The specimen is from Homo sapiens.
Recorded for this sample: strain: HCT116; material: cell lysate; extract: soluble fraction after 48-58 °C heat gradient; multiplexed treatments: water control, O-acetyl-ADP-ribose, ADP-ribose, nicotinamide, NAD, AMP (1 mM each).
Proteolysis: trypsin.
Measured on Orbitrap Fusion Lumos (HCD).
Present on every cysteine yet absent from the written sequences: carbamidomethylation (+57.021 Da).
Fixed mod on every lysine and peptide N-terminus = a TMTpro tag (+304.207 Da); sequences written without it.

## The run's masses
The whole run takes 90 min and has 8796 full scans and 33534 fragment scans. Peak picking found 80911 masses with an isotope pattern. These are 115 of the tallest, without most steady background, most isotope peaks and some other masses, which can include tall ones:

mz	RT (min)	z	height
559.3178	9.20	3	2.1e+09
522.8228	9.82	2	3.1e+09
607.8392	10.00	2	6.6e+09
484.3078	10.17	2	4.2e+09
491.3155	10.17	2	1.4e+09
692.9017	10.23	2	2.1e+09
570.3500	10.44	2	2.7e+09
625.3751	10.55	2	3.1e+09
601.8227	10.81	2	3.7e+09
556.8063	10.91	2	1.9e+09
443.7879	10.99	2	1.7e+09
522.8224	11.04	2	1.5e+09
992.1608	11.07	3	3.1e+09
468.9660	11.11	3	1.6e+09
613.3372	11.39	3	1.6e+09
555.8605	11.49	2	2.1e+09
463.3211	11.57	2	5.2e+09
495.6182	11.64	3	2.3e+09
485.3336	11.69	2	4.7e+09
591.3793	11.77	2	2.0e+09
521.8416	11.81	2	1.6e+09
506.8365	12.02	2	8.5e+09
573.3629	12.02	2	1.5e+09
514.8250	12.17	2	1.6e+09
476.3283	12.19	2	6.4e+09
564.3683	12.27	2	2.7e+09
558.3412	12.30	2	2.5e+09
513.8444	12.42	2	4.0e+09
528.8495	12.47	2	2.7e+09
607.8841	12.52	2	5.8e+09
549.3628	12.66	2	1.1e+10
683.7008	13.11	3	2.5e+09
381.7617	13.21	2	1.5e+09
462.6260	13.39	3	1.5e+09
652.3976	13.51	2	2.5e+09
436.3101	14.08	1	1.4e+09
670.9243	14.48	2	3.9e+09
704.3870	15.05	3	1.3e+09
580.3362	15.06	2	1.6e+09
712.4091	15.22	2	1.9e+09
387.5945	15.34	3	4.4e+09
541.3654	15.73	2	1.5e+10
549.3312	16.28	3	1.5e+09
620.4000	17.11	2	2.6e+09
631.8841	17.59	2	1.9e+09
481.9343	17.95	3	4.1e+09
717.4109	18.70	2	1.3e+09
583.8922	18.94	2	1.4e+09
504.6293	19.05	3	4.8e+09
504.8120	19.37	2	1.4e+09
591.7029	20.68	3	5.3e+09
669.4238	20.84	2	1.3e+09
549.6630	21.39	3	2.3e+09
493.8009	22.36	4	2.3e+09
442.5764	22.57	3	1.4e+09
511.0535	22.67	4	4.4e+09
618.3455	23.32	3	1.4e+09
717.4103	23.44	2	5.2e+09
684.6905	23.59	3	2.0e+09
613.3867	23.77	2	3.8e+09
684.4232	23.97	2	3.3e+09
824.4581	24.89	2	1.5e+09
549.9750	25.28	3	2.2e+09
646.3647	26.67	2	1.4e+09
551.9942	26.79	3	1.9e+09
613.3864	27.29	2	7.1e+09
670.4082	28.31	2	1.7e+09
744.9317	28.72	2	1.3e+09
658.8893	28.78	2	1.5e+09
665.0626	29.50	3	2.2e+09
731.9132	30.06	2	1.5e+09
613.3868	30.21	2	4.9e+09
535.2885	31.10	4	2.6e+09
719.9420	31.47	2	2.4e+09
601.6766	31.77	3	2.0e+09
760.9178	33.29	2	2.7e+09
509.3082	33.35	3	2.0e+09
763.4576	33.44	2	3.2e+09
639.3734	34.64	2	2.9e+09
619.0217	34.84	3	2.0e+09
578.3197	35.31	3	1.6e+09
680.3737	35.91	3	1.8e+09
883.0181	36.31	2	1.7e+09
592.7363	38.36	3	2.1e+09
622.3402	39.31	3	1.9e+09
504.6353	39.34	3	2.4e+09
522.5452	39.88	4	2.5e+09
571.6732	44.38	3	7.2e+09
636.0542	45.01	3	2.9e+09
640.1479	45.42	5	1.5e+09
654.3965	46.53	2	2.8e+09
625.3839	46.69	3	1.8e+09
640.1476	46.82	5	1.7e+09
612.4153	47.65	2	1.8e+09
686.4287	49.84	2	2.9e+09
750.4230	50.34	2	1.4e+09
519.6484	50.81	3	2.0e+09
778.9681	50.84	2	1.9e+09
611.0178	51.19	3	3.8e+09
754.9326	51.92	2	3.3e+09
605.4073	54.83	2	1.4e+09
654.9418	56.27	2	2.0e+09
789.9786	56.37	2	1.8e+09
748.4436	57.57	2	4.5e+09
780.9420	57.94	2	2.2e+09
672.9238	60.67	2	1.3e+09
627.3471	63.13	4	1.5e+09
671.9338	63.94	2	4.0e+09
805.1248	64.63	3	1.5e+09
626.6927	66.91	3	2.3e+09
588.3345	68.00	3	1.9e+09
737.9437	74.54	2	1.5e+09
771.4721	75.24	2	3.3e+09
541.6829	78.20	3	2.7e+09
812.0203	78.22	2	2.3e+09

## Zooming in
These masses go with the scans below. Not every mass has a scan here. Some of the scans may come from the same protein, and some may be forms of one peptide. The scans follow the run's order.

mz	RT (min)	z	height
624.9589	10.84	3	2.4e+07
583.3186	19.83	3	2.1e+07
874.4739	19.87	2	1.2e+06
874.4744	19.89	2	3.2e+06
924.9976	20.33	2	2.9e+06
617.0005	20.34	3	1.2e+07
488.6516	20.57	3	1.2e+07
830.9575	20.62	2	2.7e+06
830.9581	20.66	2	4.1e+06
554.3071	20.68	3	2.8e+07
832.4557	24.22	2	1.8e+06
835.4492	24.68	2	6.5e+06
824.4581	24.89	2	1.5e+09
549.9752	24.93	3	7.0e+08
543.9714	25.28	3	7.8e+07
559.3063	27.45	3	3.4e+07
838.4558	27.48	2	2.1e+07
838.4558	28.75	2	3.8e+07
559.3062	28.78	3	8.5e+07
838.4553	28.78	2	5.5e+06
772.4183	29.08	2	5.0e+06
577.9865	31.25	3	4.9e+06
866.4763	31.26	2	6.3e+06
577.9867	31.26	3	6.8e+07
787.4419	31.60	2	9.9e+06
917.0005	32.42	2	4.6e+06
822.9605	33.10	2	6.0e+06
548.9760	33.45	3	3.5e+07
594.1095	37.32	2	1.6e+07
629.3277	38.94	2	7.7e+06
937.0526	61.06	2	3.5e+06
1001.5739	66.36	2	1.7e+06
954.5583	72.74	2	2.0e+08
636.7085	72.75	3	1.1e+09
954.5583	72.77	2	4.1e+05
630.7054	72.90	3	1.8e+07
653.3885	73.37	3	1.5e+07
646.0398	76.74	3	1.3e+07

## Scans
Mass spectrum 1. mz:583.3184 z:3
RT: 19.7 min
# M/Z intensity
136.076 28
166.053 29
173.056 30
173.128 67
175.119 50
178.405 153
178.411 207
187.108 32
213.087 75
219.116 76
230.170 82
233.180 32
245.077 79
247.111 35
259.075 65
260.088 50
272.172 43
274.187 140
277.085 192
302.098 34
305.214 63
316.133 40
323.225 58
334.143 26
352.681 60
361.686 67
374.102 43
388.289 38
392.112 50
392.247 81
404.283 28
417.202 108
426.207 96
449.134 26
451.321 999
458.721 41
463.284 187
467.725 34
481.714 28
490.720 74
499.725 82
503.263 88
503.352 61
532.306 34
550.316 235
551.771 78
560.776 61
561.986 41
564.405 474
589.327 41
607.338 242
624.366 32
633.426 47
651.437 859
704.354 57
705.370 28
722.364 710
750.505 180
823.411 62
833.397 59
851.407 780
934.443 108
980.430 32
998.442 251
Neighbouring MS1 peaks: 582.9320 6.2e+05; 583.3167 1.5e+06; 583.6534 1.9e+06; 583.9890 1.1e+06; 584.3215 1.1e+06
Ions assigned:
451.321,y1 +K
564.405,y2 +L
651.437,y3 +S
750.505,y4 +V
392.247,b1 +S
463.284,b2 +A
550.316,b3 +S
607.338,b4 +G
722.364,b5 +D
851.407,b6 +E
998.442,b7 +M(ox)
633.426,y3-H2O
532.306,b3-H2O
589.327,b4-H2O
704.354,b5-H2O
833.397,b6-H2O
934.443,b7-CH4SO
980.430,b7-H2O
823.411,a6
561.986,prec-CH4SO^3+
173.056,int(GD)
187.108,int(VS)
219.116,int(M(ox)V-CO)
245.077,int(DE)
247.111,int(M(ox)V)
259.075,int(EM(ox)-H2O)
260.088,int(SGD)
277.085,int(EM(ox))
302.098,int(GDE)
316.133,int(M(ox)VS-H2O)
334.143,int(M(ox)VS)
374.102,int(DEM(ox)-H2O)
392.112,int(DEM(ox))
449.134,int(GDEM(ox))
305.214,cleaved tag
First choice: SASGDEM(ox)VSLK 99%
Source protein: Heat shock protein HSP 90-alpha (HSP90AA1, P07900)

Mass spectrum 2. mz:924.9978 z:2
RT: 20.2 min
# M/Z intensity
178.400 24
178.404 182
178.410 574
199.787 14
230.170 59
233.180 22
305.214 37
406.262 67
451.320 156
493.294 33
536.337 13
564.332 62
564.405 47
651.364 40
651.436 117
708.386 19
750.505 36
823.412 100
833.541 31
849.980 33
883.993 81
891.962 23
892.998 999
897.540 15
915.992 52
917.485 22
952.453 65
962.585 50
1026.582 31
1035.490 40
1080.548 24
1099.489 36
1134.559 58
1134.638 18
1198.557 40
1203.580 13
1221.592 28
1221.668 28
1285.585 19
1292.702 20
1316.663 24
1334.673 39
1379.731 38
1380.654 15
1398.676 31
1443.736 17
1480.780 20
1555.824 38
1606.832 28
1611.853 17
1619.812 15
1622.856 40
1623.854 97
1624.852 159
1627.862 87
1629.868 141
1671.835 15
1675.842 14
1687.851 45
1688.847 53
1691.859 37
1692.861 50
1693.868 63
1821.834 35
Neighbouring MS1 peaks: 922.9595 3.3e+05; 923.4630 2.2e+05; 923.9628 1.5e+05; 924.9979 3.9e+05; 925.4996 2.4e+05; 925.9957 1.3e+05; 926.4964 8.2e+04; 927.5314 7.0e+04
Relative to scan 1, the neutral mass is about 101.05 Da heavier. The peaks in common include scan 1's y1, y2, y3 and y4. Shifted by that mass: that scan's b1 to 493.294 (b2 here), b2 to 564.332 (b3 here), b3 to 651.364 (b4 here), b4 to 708.386 (b5 here), b5 to 823.412 (b6 here).
Ions assigned:
451.320,y1 +K
564.405,y2 +L
651.436,y3 +S
750.505,y4 +V
897.540,y5 +M(ox)
1026.582,y6 +E
1443.736,y11
406.262,b1 +T
493.294,b2 +S
564.332,b3 +A
651.364,b4 +S
708.386,b5 +G
823.412,b6 +D
952.453,b7 +E
1099.489,b8 +M(ox)
1198.557,b9 +V
1285.585,b10 +S
1398.676,b11 +L
833.541,y5-CH4SO
962.585,y6-CH4SO
1134.638,y8-CH4SO
1221.668,y9-CH4SO
1292.702,y10-CH4SO
1379.731,y11-CH4SO
1035.490,b8-CH4SO
1134.559,b9-CH4SO
1221.592,b10-CH4SO
1334.673,b11-CH4SO
1380.654,b11-H2O
536.337,a3
892.998,prec-CH4SO^2+
915.992,prec-H2O^2+
305.214,cleaved tag
First choice: TSASGDEM(ox)VSLK 99%
Source protein: Heat shock protein HSP 90-alpha (HSP90AA1, P07900)

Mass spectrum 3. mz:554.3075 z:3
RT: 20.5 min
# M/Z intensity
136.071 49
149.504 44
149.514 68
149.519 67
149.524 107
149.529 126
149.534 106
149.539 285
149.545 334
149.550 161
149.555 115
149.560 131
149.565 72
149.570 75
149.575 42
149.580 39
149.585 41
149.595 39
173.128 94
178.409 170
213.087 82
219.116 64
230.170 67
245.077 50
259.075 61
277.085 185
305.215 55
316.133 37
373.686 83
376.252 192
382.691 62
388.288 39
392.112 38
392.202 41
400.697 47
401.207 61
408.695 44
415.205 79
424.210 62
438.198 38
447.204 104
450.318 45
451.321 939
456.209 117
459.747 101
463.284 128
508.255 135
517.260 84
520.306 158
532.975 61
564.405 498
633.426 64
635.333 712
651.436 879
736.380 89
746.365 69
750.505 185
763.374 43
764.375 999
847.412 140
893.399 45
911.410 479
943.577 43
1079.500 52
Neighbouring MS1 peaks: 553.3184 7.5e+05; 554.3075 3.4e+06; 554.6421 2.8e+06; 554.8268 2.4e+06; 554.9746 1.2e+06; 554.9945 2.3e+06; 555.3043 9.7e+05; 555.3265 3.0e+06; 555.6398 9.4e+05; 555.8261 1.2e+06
Against scan 1, this peptide measures about 87.03 Da lighter. Recurring here: scan 1's y1, y2, y3 and y4. Moved by the same mass: scan 1's b2 to 376.252 (b1 here), b3 to 463.284 (b2 here), b4 to 520.306 (b3 here), b5 to 635.333 (b4 here), b6 to 764.375 (b5 here).
Ions assigned:
451.321,y1 +K
564.405,y2 +L
651.436,y3 +S
750.505,y4 +V
376.252,b1 +A
463.284,b2 +S
520.306,b3 +G
635.333,b4 +D
764.375,b5 +E
911.410,b6 +M(ox)
633.426,y3-H2O
746.365,b5-H2O
847.412,b6-CH4SO
893.399,b6-H2O
1079.500,b8-H2O
736.380,a5
532.975,prec-CH4SO^3+
245.077,int(DE)
259.075,int(EM(ox)-H2O)
277.085,int(EM(ox))
392.112,int(DEM(ox))
305.215,cleaved tag
First choice: ASGDEM(ox)VSLK 99%
Source protein: Heat shock protein HSP 90-alpha (HSP90AA1, P07900)

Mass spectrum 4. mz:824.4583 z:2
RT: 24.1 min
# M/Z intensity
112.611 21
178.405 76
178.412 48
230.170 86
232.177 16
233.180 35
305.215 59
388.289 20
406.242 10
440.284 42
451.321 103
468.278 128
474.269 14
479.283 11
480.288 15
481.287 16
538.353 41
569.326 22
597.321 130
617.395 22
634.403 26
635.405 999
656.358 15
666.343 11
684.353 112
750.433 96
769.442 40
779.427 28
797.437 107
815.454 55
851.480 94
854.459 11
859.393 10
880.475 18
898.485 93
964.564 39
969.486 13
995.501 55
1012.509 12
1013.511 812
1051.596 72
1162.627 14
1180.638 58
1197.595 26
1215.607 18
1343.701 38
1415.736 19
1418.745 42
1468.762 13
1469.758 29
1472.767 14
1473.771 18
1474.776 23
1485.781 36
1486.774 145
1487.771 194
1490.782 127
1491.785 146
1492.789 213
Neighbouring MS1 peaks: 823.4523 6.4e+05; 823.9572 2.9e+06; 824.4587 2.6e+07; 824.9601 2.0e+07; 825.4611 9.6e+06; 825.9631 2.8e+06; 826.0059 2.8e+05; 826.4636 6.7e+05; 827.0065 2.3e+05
Ions assigned:
451.321,y1 +K
538.353,y2 +S
635.405,y3 +P
750.433,y4 +D
851.480,y5 +T
964.564,y6 +L
1051.596,y7 +S
1180.638,y8 +E
468.278,b1 +Y
597.321,b2 +E
684.353,b3 +S
797.437,b4 +L
898.485,b5 +T
1013.511,b6 +D
1197.595,b8 +PS
617.395,y3-H2O
474.269,y6-NH3^2+
1162.627,y8-H2O
666.343,b3-H2O
779.427,b4-H2O
880.475,b5-H2O
995.501,b6-H2O
440.284,a1
569.326,a2
656.358,a3
769.442,a4
815.454,prec-H2O^2+
305.215,cleaved tag
First choice: YESLTDPSK 99%
Source protein: Heat shock protein HSP 90-alpha (HSP90AA1, P07900) (or a close relative)

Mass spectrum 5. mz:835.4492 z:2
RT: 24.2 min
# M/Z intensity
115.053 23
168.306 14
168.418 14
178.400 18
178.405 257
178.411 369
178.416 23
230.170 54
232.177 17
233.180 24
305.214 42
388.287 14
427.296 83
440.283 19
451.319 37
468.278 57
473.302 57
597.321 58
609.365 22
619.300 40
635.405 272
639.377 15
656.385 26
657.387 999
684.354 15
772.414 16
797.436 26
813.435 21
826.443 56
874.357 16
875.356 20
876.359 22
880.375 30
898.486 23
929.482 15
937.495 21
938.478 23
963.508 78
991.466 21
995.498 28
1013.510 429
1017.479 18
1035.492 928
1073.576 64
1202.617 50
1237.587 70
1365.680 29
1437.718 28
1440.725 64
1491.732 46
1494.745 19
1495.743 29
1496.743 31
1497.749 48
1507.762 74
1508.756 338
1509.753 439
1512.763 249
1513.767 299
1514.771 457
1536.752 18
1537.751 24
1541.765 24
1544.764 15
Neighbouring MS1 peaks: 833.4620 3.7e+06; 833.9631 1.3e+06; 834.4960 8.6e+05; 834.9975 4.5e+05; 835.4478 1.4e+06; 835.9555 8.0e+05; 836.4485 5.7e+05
Compared with scan 4, the neutral mass is about 21.98 Da heavier. Shared peaks include that scan's b1, b2, b3, b4, b5, y1 and y3. Moved by the same mass: that scan's b6 to 1035.492, y4 to 772.414, y7 to 1073.576, y8 to 1202.617.
Ions assigned:
451.319,y1 +K
635.405,y3 +PS
772.414,y4 +D(na)
1073.576,y7 +SLT
1202.617,y8 +E
468.278,b1 +Y
597.321,b2 +E
684.354,b3 +S
797.436,b4 +L
898.486,b5 +T
1035.492,b6 +D(na)
1017.479,b6-H2O
440.283,a1
826.443,prec-H2O^2+
305.214,cleaved tag
First choice: YESLTDPSK and a sodium ion in place of a proton (+21.982 Da), position not fixed by the fragments 90%
Source protein: Heat shock protein HSP 90-alpha (HSP90AA1, P07900) (or a close relative)

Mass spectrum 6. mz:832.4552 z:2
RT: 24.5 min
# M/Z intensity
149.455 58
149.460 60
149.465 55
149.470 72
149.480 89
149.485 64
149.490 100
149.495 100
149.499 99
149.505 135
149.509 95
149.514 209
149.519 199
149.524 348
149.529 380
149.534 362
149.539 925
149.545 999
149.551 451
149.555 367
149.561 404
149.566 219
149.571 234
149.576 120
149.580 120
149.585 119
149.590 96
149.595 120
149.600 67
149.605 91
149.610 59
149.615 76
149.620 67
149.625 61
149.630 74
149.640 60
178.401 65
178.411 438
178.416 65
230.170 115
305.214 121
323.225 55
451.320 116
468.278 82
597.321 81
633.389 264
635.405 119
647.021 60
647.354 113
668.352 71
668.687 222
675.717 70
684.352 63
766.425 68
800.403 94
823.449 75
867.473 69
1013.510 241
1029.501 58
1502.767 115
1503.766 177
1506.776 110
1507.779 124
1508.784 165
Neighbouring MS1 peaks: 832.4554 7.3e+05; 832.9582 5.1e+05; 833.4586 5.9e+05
Ions assigned:
451.320,y1 +K
766.425,y4 +DP(ox)S
867.473,y5 +T
468.278,b1 +Y
597.321,b2 +E
684.352,b3 +S
1013.510,b6 +LTD
633.389,y3-H2O
823.449,prec-H2O^2+
305.214,cleaved tag
First choice: YESLTDP(ox)SK 40%; or other 60%
Source protein: Heat shock protein HSP 90-alpha (HSP90AA1, P07900) (or a close relative), if the peptide is right

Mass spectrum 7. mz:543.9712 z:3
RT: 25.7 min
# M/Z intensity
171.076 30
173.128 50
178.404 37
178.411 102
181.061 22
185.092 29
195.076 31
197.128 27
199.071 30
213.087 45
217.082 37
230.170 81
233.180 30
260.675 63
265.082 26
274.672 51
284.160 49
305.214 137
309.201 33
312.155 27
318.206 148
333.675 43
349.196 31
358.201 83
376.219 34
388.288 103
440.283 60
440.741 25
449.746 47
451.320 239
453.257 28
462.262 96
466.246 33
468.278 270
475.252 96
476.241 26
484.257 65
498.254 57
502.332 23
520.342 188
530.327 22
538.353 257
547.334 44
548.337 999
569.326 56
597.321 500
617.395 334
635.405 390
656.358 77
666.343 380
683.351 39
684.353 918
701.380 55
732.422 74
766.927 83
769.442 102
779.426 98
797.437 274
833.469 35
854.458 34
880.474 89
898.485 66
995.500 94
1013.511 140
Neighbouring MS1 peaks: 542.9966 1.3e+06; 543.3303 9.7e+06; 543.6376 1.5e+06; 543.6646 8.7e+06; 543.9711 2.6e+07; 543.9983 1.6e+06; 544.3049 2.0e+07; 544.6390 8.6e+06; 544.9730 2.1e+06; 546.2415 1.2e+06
Compared with scan 4, this peptide measures about 18.01 Da lighter. The peaks in common include scan 4's b1, b2, b3, b4, b5, y1, y2 and y3. Moved by the same mass: scan 4's b6 to 995.500, y4 to 732.422, y5 to 833.469.
Ions assigned:
451.320,y1 +K
538.353,y2 +S
635.405,y3 +P
318.206,y3^2+
732.422,y4 +D(-h2o)
833.469,y5 +T
468.278,b1 +Y
597.321,b2 +E
684.353,b3 +S
797.437,b4 +L
898.485,b5 +T
995.500,b6 +D(-h2o)
520.342,y2-H2O
260.675,y2-H2O^2+
617.395,y3-H2O
309.201,y3-H2O^2+
358.201,y4-NH3^2+
666.343,b3-H2O
779.426,b4-H2O
880.474,b5-H2O
440.283,a1
569.326,a2
656.358,a3
769.442,a4
171.076,int(TD(-h2o)-CO)
181.061,int(TD(-h2o)-H2O)
185.092,int(PS)
195.076,int(D(-h2o)P)
199.071,int(TD(-h2o))
217.082,int(ES)
312.155,int(LTD(-h2o))
305.214,cleaved tag
First choice: YESLTD(-h2o)PSK 85%; or other 15%
Source protein: Heat shock protein HSP 90-alpha (HSP90AA1, P07900) (or a close relative)

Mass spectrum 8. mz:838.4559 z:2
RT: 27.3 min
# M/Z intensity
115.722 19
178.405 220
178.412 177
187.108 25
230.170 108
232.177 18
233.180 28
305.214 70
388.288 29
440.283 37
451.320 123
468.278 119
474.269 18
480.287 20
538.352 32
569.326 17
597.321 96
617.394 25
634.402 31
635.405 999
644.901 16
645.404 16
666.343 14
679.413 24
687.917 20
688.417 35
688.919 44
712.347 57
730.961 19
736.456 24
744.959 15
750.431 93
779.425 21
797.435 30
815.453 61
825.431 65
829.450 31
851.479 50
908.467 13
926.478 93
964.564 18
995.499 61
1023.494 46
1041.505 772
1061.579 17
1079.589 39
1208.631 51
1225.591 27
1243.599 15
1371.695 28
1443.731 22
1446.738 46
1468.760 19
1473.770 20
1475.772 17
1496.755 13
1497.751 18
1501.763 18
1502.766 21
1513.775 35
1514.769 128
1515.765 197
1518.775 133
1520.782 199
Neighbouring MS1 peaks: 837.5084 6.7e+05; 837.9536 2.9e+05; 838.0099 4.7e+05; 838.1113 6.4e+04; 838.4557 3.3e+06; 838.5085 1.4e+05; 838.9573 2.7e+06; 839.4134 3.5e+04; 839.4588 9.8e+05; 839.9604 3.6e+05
Compared with scan 4, this peptide measures about 28.00 Da heavier. The peaks in common include scan 4's b1, b2, y1, y2, y3, y4, y5 and y6. Moved by the same mass: that scan's b3 to 712.347, b4 to 825.431, b5 to 926.478, b6 to 1041.505, b8 to 1225.591.
Ions assigned:
451.320,y1 +K
538.352,y2 +S
635.405,y3 +P
750.431,y4 +D
851.479,y5 +T
964.564,y6 +L
1079.589,y7 +S(fo)
1208.631,y8 +E
468.278,b1 +Y
597.321,b2 +E
712.347,b3 +S(fo)
825.431,b4 +L
926.478,b5 +T
1041.505,b6 +D
1225.591,b8 +PS
617.394,y3-H2O
474.269,y6-NH3^2+
1061.579,y7-H2O
908.467,b5-H2O
1023.494,b6-H2O
440.283,a1
569.326,a2
797.435,a4
829.450,prec-H2O^2+
305.214,cleaved tag
First choice: YES(fo)LTDPSK 90%
Source protein: Heat shock protein HSP 90-alpha (HSP90AA1, P07900) (or a close relative)

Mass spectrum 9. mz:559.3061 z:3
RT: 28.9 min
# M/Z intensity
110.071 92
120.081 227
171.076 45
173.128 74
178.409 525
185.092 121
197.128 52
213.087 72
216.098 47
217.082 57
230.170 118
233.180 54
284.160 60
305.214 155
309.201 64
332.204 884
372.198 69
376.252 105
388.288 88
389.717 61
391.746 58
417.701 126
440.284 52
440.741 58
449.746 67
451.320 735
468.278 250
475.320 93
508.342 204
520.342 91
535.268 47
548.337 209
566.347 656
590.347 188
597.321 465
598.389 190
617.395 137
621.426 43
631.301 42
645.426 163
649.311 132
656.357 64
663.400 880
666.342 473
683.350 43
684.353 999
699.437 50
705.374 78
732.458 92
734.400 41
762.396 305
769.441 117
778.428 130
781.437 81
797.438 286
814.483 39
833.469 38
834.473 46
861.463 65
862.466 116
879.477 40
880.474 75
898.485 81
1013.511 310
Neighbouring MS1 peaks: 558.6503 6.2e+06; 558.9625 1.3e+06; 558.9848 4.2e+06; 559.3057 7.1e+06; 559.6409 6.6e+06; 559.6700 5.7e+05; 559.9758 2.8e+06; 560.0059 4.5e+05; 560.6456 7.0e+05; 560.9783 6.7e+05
Same neutral mass as scan 8, in a different charge state, but 2 min later. A modification may sit on another residue here, which would move the fragments between the two sites. The peaks in common include that scan's b1, b2 and y1.
Ions assigned:
451.320,y1 +K
566.347,y2 +S(fo)
663.400,y3 +P
332.204,y3^2+
778.428,y4 +D
389.717,y4^2+
879.477,y5 +T
468.278,b1 +Y
597.321,b2 +E
684.353,b3 +S
797.438,b4 +L
898.485,b5 +T
1013.511,b6 +D
548.337,y2-H2O
861.463,y5-H2O
666.342,b3-H2O
880.474,b5-H2O
440.284,a1
656.357,a3
769.441,a4
185.092,int(DP-CO)
213.087,int(DP)
217.082,int(ES)
305.214,cleaved tag
First choice: YESLTDPS(fo)K 90%
Source protein: Heat shock protein HSP 90-alpha (HSP90AA1, P07900) (or a close relative)

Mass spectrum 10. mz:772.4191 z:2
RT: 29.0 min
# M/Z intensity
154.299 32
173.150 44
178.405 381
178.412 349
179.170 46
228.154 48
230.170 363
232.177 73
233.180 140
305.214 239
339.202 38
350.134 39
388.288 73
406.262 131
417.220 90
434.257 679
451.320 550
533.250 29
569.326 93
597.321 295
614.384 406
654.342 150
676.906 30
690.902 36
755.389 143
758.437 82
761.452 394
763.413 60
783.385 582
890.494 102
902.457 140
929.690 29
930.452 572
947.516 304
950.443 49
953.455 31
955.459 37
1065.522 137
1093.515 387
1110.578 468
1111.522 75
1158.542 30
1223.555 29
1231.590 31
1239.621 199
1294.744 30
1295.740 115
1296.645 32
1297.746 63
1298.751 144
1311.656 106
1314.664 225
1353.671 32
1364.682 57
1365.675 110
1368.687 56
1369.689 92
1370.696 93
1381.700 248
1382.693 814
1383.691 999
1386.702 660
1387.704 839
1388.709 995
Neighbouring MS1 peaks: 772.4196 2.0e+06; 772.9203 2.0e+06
Ions assigned:
451.320,y1 +K
614.384,y2 +Y
761.452,y3 +F
890.494,y4 +E
947.516,y5 +G
1110.578,y6 +Y
434.257,b1 +E
597.321,b2 +Y
654.342,b3 +G
783.385,b4 +E
930.452,b5 +F
1093.515,b6 +Y
406.262,a1
569.326,a2
755.389,a4
902.457,a5
1065.522,a6
763.413,prec-H2O^2+
350.134,int(YGE)
305.214,cleaved tag
First choice: EYGEFYK 99%
Source protein: Heat shock protein HSP 90-alpha (HSP90AA1, P07900) (or a close relative)

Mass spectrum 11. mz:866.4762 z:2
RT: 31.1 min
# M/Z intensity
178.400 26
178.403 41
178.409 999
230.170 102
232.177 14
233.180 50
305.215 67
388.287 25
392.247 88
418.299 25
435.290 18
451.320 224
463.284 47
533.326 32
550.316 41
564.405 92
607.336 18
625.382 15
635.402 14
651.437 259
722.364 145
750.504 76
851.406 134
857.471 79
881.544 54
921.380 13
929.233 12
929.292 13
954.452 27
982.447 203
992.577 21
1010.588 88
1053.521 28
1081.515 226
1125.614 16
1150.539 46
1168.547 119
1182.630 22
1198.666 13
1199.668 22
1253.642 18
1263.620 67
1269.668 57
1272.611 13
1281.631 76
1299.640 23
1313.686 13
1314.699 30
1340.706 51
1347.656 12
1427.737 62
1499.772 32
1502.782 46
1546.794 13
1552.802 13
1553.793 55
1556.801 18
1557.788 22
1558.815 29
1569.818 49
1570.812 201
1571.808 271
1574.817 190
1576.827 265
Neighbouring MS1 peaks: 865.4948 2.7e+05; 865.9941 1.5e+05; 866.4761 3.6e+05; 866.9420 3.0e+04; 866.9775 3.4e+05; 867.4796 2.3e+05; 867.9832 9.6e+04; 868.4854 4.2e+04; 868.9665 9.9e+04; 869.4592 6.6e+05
Against scan 1, this peptide measures about 16.00 Da lighter. Shared peaks include scan 1's b3, b4, b5, b6, y1, y2, y3 and y4. Moved by the same mass: that scan's b7 to 982.447.
Ions assigned:
451.320,y1 +K
564.405,y2 +L
651.437,y3 +S
750.504,y4 +V
881.544,y5 +M
1010.588,y6 +E
1125.614,y7 +D
1182.630,y8 +G
1269.668,y9 +S
1340.706,y10 +A
392.247,b1 +S
463.284,b2 +A
550.316,b3 +S
607.336,b4 +G
722.364,b5 +D
851.406,b6 +E
982.447,b7 +M
1081.515,b8 +V
1168.547,b9 +S
1281.631,b10 +L
992.577,y6-H2O
1150.539,b9-H2O
1263.620,b10-H2O
435.290,a2
954.452,a7
1053.521,a8
1253.642,a10
857.471,prec-H2O^2+
305.215,cleaved tag
First choice: SASGDEMVSLK 99%
Source protein: Heat shock protein HSP 90-alpha (HSP90AA1, P07900)

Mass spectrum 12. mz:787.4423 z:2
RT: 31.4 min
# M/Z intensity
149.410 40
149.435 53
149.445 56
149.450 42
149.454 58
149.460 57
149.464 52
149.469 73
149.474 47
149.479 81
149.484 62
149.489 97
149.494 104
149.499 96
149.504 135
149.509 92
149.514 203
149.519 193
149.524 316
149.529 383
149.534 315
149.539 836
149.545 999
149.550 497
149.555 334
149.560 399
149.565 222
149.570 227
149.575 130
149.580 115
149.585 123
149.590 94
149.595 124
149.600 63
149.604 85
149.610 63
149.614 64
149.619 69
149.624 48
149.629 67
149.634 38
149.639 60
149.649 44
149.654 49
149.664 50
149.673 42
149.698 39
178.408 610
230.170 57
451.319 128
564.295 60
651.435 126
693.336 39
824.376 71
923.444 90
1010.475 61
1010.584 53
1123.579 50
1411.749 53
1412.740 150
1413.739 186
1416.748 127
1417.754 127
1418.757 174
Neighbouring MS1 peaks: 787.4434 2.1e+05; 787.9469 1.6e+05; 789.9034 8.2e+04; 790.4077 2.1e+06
Against scan 11, the neutral mass is about 158.07 Da lighter. The peaks in common include that scan's y1, y3 and y6. Moved by the same mass: scan 11's b5 to 564.295 (b3 here), b6 to 693.336 (b4 here), b7 to 824.376 (b5 here), b8 to 923.444 (b6 here), b9 to 1010.475 (b7 here).
Ions assigned:
451.319,y1 +K
651.435,y3 +SL
1010.584,y6 +EMV
564.295,b3 +SGD
693.336,b4 +E
824.376,b5 +M
923.444,b6 +V
1010.475,b7 +S
First choice: SGDEMVSLK 80%; or other 20%
Source protein: Heat shock protein HSP 90-alpha (HSP90AA1, P07900), if the peptide is right

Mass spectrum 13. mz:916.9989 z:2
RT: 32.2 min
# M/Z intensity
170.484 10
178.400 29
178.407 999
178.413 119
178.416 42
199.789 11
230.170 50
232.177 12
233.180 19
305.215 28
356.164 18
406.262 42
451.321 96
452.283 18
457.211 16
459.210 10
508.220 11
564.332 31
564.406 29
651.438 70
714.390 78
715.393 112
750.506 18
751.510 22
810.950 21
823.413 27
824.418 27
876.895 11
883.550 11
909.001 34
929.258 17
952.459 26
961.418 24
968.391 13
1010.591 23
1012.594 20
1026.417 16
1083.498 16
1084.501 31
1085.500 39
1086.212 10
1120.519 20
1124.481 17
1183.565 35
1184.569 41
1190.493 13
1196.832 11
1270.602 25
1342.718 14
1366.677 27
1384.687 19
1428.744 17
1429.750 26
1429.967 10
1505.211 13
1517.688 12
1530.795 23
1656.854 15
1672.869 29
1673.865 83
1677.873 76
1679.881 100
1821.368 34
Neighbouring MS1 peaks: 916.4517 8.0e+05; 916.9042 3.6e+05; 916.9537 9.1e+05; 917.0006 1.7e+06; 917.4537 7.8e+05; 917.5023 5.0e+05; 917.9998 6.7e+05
Relative to scan 2, the neutral mass is about 16.00 Da lighter. Recurring here: that scan's b1, b3, b6, b7, y1, y2, y3 and y4. Shifted by that mass: scan 2's b8 to 1083.498, y6 to 1010.591.
Ions assigned:
451.321,y1 +K
564.406,y2 +L
651.438,y3 +S
750.506,y4 +V
1010.591,y6 +EM
406.262,b1 +T
564.332,b3 +SA
823.413,b6 +SGD
952.459,b7 +E
1083.498,b8 +M
305.215,cleaved tag
824.418,b6 iso1
First choice: TSASGDEMVSLK 90%
Source protein: Heat shock protein HSP 90-alpha (HSP90AA1, P07900)

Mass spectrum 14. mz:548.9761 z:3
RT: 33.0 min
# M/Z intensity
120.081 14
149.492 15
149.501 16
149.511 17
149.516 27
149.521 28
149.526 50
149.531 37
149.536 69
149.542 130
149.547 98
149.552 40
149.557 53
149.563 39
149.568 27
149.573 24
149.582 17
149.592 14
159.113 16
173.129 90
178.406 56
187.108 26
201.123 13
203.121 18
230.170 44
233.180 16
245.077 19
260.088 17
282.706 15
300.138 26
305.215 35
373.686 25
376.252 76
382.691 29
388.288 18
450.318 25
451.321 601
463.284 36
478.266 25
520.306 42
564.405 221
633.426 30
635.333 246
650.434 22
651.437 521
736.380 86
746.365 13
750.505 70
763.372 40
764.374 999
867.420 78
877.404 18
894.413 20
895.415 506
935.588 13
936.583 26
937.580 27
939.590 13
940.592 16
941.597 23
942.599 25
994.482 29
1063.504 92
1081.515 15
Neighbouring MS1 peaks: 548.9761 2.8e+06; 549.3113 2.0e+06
Against scan 3, this peptide measures about 15.99 Da lighter. Shared peaks include scan 3's b2, b3, b4, b5, y1, y2, y3 and y4. Moved by the same mass: that scan's b6 to 895.415.
Ions assigned:
451.321,y1 +K
564.405,y2 +L
282.706,y2^2+
651.437,y3 +S
750.505,y4 +V
376.252,b1 +A
463.284,b2 +S
520.306,b3 +G
635.333,b4 +D
764.374,b5 +E
895.415,b6 +M
994.482,b7 +V
1081.515,b8 +S
633.426,y3-H2O
746.365,b5-H2O
877.404,b6-H2O
1063.504,b8-H2O
736.380,a5
867.420,a6
159.113,int(VS-CO)
173.129,int(SL-CO)
187.108,int(VS)
201.123,int(SL)
245.077,int(DE)
260.088,int(SGD)
305.215,cleaved tag
First choice: ASGDEMVSLK 99%
Source protein: Heat shock protein HSP 90-alpha (HSP90AA1, P07900)

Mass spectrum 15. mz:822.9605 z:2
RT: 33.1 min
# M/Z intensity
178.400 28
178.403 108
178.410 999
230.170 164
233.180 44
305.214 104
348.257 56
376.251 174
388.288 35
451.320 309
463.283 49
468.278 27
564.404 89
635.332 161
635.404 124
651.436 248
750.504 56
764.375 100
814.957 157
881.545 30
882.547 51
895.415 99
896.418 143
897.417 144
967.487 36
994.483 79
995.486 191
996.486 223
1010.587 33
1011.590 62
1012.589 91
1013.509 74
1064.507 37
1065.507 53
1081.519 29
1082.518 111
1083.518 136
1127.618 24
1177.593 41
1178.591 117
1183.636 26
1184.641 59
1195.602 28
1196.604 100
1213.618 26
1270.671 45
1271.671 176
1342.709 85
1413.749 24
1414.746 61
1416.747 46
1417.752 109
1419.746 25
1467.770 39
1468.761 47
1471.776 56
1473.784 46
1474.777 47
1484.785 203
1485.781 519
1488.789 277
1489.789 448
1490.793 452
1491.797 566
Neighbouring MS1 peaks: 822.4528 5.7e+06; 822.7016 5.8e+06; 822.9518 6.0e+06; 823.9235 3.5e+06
The same neutral mass as scan 14, at another charge and at about the same time. Recurring here: that scan's b5, b6, b7, b8, y1, y2, y3 and y4.
Ions assigned:
451.320,y1 +K
564.404,y2 +L
651.436,y3 +S
750.504,y4 +V
881.545,y5 +M
1010.587,y6 +E
376.251,b1 +A
463.283,b2 +S
635.332,b4 +GD
764.375,b5 +E
895.415,b6 +M
994.483,b7 +V
1081.519,b8 +S
348.257,a1
305.214,cleaved tag
First choice: ASGDEMVSLK 99%
Source protein: Heat shock protein HSP 90-alpha (HSP90AA1, P07900)

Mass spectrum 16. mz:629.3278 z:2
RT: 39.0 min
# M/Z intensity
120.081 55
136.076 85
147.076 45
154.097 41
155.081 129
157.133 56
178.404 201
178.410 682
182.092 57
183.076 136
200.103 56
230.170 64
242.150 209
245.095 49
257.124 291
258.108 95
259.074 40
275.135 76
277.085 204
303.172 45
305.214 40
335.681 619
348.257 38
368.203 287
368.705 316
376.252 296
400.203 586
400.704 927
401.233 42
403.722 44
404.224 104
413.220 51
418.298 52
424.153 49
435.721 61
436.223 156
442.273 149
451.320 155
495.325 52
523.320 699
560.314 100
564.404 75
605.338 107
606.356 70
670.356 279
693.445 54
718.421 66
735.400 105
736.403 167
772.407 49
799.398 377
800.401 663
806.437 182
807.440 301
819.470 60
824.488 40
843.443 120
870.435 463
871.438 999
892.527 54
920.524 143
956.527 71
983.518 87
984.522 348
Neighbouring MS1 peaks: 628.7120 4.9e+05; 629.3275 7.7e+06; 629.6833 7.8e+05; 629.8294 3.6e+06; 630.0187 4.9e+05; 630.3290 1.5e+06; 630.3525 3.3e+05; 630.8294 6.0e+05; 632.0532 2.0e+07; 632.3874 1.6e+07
Ions assigned:
147.076,y2 +AG
275.135,y3 +Q
376.252,b1 +A
523.320,b2 +F
670.356,b3 +M(ox)
799.398,b4 +E
870.435,b5 +A
983.518,b6 +L
257.124,y3-H2O
258.108,y3-NH3
606.356,b3-CH4SO
735.400,b4-CH4SO
806.437,b5-CH4SO
348.257,a1
495.325,a2
424.153,int(FM(ox)E)
120.081,imm F
305.214,cleaved tag
First choice: AFM(ox)EALQAG 99%
Source protein: Heat shock protein HSP 90-alpha (HSP90AA1, P07900) (or a close relative)

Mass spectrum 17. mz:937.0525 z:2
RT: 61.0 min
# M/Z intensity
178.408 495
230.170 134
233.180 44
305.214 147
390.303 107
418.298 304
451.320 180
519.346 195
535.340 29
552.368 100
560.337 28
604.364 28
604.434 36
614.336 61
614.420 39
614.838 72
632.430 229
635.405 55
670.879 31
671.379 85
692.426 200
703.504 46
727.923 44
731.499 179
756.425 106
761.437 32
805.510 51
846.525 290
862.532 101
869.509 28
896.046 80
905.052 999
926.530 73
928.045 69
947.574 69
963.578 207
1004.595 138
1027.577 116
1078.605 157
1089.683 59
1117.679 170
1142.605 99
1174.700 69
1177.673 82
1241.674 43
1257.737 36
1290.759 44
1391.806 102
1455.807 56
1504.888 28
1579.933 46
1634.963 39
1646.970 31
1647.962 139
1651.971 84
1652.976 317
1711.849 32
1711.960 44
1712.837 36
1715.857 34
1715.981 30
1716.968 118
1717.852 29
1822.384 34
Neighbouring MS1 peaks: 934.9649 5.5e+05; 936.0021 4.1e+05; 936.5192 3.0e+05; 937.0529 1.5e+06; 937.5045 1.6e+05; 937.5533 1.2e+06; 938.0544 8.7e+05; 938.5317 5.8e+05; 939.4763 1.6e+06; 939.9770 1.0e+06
Ions assigned:
451.320,y1 +K
552.368,y2 +T
756.425,y4 +GM(ox)
869.509,y5 +I
926.530,y6 +G
1027.577,y7 +T
1142.605,y8 +D
1241.674,y9 +V
1455.807,y11 +TI
418.298,b1 +L
519.346,b2 +T
632.430,b3 +I
731.499,b4 +V
846.525,b5 +D
947.574,b6 +T
1004.595,b7 +G
1117.679,b8 +I
1174.700,b9 +G
535.340,y2-NH3
635.405,y3-CH4SO
692.426,y4-CH4SO
805.510,y5-CH4SO
862.532,y6-CH4SO
963.578,y7-CH4SO
1078.605,y8-CH4SO
1177.673,y9-CH4SO
1290.759,y10-CH4SO
1391.806,y11-CH4SO
614.420,b3-H2O
1257.737,b10-CH4SO
390.303,a1
604.434,a3
703.504,a4
1089.683,a8
905.052,prec-CH4SO^2+
928.045,prec-H2O^2+
305.214,cleaved tag
First choice: LTIVDTGIGM(ox)TK 50%; or LTLVDTGIGM(ox)TK 50%
I/L variants: identical fragment masses.
Source protein: Heat shock protein HSP 90-alpha (HSP90AA1, P07900) (or a close relative)

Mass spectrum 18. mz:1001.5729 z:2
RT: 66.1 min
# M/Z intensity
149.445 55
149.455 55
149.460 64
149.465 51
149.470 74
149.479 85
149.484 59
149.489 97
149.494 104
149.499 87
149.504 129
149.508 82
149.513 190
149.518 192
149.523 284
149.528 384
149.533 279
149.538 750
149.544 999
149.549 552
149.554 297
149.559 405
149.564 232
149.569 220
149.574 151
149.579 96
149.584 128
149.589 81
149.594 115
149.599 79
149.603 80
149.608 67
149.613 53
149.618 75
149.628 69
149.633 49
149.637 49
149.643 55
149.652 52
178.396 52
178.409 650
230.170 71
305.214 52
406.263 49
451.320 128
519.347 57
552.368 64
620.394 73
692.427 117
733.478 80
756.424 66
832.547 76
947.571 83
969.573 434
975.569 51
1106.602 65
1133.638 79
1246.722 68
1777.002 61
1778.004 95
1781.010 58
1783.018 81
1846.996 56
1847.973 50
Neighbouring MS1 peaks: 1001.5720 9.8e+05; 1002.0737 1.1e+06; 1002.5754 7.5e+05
Ions assigned:
451.320,y1 +K
552.368,y2 +T
756.424,y4 +GM(ox)
406.263,b1 +T
519.347,b2 +L
620.394,b3 +T
733.478,b4 +I
832.547,b5 +V
947.571,b6 +D
1133.638,b8 +T(fo)G
1246.722,b9 +I
692.427,y4-CH4SO
1106.602,y8-CH4SO
969.573,prec-CH4SO^2+
305.214,cleaved tag
First choice: TLTIVDT(fo)GIGM(ox)TK 20%; or TLTLVDT(fo)GIGM(ox)TK 20%; or other 60%
I/L variants: identical fragment masses.
Source protein: Heat shock protein HSP 90-alpha (HSP90AA1, P07900) (or a close relative), if the peptide is right

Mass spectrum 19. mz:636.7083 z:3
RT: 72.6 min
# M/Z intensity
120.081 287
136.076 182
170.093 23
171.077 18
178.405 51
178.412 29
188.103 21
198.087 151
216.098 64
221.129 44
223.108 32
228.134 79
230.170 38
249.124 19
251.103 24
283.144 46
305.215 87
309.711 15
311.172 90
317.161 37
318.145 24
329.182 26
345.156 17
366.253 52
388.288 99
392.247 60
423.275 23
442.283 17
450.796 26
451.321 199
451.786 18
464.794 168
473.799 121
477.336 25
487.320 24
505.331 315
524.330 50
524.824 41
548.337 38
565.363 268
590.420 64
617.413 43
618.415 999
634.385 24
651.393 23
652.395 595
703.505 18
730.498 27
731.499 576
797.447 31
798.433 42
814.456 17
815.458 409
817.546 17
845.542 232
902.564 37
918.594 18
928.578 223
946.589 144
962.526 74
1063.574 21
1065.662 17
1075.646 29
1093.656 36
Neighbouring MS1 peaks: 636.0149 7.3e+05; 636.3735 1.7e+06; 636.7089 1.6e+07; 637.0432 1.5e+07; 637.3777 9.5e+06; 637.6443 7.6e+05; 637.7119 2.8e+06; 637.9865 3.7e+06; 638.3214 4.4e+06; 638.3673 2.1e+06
Ions assigned:
451.321,y1 +K
565.363,y2 +N
652.395,y3 +S
815.458,y4 +Y
962.526,y5 +F
1063.574,y6 +T
392.247,b1 +S
505.331,b2 +L
618.415,b3 +I
731.499,b4 +I
845.542,b5 +N
946.589,b6 +T
1093.656,b7 +F
548.337,y2-NH3
634.385,y3-H2O
797.447,y4-H2O
798.433,y4-NH3
487.320,b2-H2O
928.578,b6-H2O
1075.646,b7-H2O
477.336,a2
590.420,a3
703.505,a4
817.546,a5
918.594,a6
1065.662,a7
188.103,int(NT-CO)
198.087,int(NT-H2O)
216.098,int(NT)
221.129,int(TF-CO)
223.108,int(YS-CO)
228.134,int(IN)
249.124,int(TF)
251.103,int(YS)
311.172,int(INT-H2O)
329.182,int(INT)
120.081,imm F
136.076,imm Y
305.215,cleaved tag
First choice: SLIINTFYSNK 99%
Source protein: Heat shock protein HSP 90-alpha (HSP90AA1, P07900) (or a close relative)

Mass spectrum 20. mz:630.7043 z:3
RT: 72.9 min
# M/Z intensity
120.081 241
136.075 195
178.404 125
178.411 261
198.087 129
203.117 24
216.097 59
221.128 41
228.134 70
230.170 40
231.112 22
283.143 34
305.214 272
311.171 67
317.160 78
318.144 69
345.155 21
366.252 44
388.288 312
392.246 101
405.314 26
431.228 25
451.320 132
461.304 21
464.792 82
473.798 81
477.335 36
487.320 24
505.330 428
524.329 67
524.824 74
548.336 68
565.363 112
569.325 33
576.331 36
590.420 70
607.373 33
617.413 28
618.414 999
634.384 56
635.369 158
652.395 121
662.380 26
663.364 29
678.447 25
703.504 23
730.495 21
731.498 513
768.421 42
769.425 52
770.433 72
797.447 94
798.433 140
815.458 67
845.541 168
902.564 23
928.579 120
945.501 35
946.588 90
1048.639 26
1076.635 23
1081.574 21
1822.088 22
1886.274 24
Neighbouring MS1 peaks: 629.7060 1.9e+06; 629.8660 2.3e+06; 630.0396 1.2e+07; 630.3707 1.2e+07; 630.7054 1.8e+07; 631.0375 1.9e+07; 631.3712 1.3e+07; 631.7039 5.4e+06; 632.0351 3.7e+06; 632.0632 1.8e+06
Ions assigned: no assignments
First choice: no peptide assigned

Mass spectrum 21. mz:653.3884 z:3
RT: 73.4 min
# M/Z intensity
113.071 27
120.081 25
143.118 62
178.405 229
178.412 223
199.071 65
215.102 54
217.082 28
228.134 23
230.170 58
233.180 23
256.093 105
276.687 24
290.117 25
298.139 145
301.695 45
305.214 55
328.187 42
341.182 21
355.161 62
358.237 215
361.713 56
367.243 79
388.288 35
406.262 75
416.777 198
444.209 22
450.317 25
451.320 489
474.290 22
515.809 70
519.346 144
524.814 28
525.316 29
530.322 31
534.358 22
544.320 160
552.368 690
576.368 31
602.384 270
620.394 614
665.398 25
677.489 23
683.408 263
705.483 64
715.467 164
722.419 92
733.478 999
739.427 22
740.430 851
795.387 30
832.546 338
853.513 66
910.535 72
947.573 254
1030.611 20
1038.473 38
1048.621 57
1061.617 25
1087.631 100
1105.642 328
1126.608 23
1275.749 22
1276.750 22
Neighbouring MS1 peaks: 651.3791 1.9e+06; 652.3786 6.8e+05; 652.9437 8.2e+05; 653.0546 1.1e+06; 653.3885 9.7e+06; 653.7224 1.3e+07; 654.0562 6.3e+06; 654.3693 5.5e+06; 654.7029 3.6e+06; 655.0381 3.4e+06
Ions assigned:
451.320,y1 +K
552.368,y2 +T
276.687,y2^2+
683.408,y3 +M
740.430,y4 +G
853.513,y5 +I
910.535,y6 +G
1126.608,y8 +DT
406.262,b1 +T
519.346,b2 +L
620.394,b3 +T
733.478,b4 +I
832.546,b5 +V
947.573,b6 +D
1048.621,b7 +T
1105.642,b8 +G
1275.749,b10 +IG
534.358,y2-H2O
665.398,y3-H2O
722.419,y4-H2O
361.713,y4-H2O^2+
602.384,b3-H2O
715.467,b4-H2O
1030.611,b7-H2O
1087.631,b8-H2O
705.483,a4
199.071,int(DT-H2O)
215.102,int(VD)
217.082,int(DT)
228.134,int(GIG)
290.117,int(GMT)
328.187,int(IVD)
305.214,cleaved tag
1276.750,b10 iso1
First choice: TLTIVDTGIGMTK 50%; or TLTLVDTGIGMTK 50%
I/L variants: identical fragment masses.
Source protein: Heat shock protein HSP 90-alpha (HSP90AA1, P07900) (or a close relative)

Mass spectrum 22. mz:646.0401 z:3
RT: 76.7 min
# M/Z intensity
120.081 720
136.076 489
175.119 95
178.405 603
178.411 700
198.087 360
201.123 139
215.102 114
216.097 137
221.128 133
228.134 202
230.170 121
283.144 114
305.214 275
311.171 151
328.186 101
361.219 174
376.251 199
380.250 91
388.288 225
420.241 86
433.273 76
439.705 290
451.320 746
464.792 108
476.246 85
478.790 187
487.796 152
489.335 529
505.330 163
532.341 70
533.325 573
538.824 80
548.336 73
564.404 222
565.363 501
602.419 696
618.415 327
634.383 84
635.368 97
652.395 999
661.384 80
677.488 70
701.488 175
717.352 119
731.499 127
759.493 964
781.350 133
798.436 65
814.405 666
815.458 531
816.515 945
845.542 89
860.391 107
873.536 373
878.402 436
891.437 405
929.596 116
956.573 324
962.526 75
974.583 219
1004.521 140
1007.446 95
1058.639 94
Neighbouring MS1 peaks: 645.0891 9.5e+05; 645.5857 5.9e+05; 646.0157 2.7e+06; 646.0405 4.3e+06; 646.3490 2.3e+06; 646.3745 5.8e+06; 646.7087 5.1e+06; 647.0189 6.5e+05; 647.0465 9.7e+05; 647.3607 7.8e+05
Relative to scan 19, the neutral mass is about 28.00 Da heavier. The peaks in common include scan 19's y1, y2, y3, y4 and y5. Shifted by that mass: that scan's b1 to 420.241, b2 to 533.325, b4 to 759.493, b5 to 873.536, b6 to 974.583.
Ions assigned:
451.320,y1 +K
565.363,y2 +N
652.395,y3 +S
815.458,y4 +Y
962.526,y5 +F
420.241,b1 +S(fo)
533.325,b2 +L
759.493,b4 +II
873.536,b5 +N
974.583,b6 +T
548.336,y2-NH3
634.383,y3-H2O
635.368,y3-NH3
798.436,y4-NH3
956.573,b6-H2O
505.330,a2
618.415,a3
731.499,a4
845.542,a5
198.087,int(NT-H2O)
216.097,int(NT)
228.134,int(IN)
120.081,imm F
136.076,imm Y
305.214,cleaved tag
First choice: S(fo)LIINTFYSNK 85%; or other 15%
Source protein: Heat shock protein HSP 90-alpha (HSP90AA1, P07900) (or a close relative)

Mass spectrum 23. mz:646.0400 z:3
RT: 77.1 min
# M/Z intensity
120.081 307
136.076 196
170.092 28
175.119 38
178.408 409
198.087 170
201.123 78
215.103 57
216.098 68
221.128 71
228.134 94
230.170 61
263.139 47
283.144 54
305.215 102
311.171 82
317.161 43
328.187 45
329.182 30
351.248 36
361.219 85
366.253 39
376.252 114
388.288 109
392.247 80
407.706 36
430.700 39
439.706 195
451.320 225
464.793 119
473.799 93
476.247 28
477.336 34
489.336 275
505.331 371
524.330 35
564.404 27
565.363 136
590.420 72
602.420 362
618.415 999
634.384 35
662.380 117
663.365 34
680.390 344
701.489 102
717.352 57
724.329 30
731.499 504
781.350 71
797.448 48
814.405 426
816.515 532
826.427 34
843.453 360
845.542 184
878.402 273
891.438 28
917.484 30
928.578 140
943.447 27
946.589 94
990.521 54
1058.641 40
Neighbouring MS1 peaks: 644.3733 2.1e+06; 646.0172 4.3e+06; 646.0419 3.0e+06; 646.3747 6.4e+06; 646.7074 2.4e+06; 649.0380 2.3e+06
Against scan 19, this peptide measures about 28.00 Da heavier. The peaks in common include that scan's b1, b2, b3, b4, b5, b6, y1 and y2. Moved by the same mass: that scan's y3 to 680.390, y4 to 843.453, y5 to 990.521.
Ions assigned:
451.320,y1 +K
565.363,y2 +N
680.390,y3 +S(fo)
843.453,y4 +Y
990.521,y5 +F
392.247,b1 +S
505.331,b2 +L
618.415,b3 +I
731.499,b4 +I
845.542,b5 +N
946.589,b6 +T
662.380,y3-H2O
663.365,y3-NH3
826.427,y4-NH3
928.578,b6-H2O
477.336,a2
590.420,a3
198.087,int(NT-H2O)
216.098,int(NT)
228.134,int(IN)
311.171,int(INT-H2O)
329.182,int(INT)
476.247,int(INTF)
120.081,imm F
136.076,imm Y
305.215,cleaved tag
First choice: SLIINTFYS(fo)NK 90%
Source protein: Heat shock protein HSP 90-alpha (HSP90AA1, P07900) (or a close relative)

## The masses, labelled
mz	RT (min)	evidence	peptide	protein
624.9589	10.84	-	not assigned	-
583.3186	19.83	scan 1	SASGDEM(ox)VSLK	HSP90AA1
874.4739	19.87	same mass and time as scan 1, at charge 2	SASGDEM(ox)VSLK	HSP90AA1
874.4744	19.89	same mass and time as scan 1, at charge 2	SASGDEM(ox)VSLK	HSP90AA1
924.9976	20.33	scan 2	TSASGDEM(ox)VSLK	HSP90AA1
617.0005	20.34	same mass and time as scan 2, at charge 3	TSASGDEM(ox)VSLK	HSP90AA1
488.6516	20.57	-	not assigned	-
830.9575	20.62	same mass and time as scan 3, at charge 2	ASGDEM(ox)VSLK	HSP90AA1
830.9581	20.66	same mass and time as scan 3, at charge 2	ASGDEM(ox)VSLK	HSP90AA1
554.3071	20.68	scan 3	ASGDEM(ox)VSLK	HSP90AA1
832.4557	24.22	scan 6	YESLTDP(ox)SK (only a guess)	HSP90AA1 (or a close relative), if the peptide is right
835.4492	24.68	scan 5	YESLTDPSK with a sodium ion in place of a proton (+21.982 Da) (unlocalised)	HSP90AA1 (or a close relative)
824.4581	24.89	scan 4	YESLTDPSK	HSP90AA1 (or a close relative)
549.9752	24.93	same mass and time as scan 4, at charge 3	YESLTDPSK	HSP90AA1 (or a close relative)
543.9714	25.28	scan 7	YESLTD(-h2o)PSK	HSP90AA1 (or a close relative)
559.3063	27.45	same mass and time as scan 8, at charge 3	YES(fo)LTDPSK	HSP90AA1 (or a close relative)
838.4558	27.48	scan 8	YES(fo)LTDPSK	HSP90AA1 (or a close relative)
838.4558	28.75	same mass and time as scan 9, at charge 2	YESLTDPS(fo)K	HSP90AA1 (or a close relative)
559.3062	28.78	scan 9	YESLTDPS(fo)K	HSP90AA1 (or a close relative)
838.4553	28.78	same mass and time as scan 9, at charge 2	YESLTDPS(fo)K	HSP90AA1 (or a close relative)
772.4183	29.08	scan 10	EYGEFYK	HSP90AA1 (or a close relative)
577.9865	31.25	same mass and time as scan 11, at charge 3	SASGDEMVSLK	HSP90AA1
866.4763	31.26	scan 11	SASGDEMVSLK	HSP90AA1
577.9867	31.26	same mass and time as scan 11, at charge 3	SASGDEMVSLK	HSP90AA1
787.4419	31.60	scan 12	SGDEMVSLK (uncertain)	HSP90AA1, if the peptide is right
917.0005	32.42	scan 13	TSASGDEMVSLK	HSP90AA1
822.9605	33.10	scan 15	ASGDEMVSLK	HSP90AA1
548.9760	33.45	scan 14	ASGDEMVSLK	HSP90AA1
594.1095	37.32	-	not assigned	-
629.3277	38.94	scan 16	AFM(ox)EALQAG	HSP90AA1 (or a close relative)
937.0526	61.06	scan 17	LTIVDTGIGM(ox)TK (I or L uncertain)	HSP90AA1 (or a close relative)
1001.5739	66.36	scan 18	TLTIVDT(fo)GIGM(ox)TK (only a guess)	HSP90AA1 (or a close relative), if the peptide is right
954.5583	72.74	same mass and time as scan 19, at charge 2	SLIINTFYSNK	HSP90AA1 (or a close relative)
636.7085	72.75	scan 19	SLIINTFYSNK	HSP90AA1 (or a close relative)
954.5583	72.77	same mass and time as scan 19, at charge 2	SLIINTFYSNK	HSP90AA1 (or a close relative)
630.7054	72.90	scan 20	not assigned	-
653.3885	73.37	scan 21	TLTIVDTGIGMTK (I or L uncertain)	HSP90AA1 (or a close relative)
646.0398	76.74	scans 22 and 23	SLIINTFYS(fo)NK	HSP90AA1 (or a close relative)

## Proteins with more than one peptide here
- Scans 1, 2, 3, 4, 5, 7, 8, 9, 10, 11, 13, 14, 15, 16, 17, 19, 21, 22 and 23: 9 peptides of Heat shock protein HSP 90-alpha (HSP90AA1, P07900). These scans cover residues 31-41, 61-69, 88-100, 117-125, 308-314 and 467-478 of its 732 residues. 6 of the peptides could also come from a close relative. Scans 6, 12 and 18 may belong here too.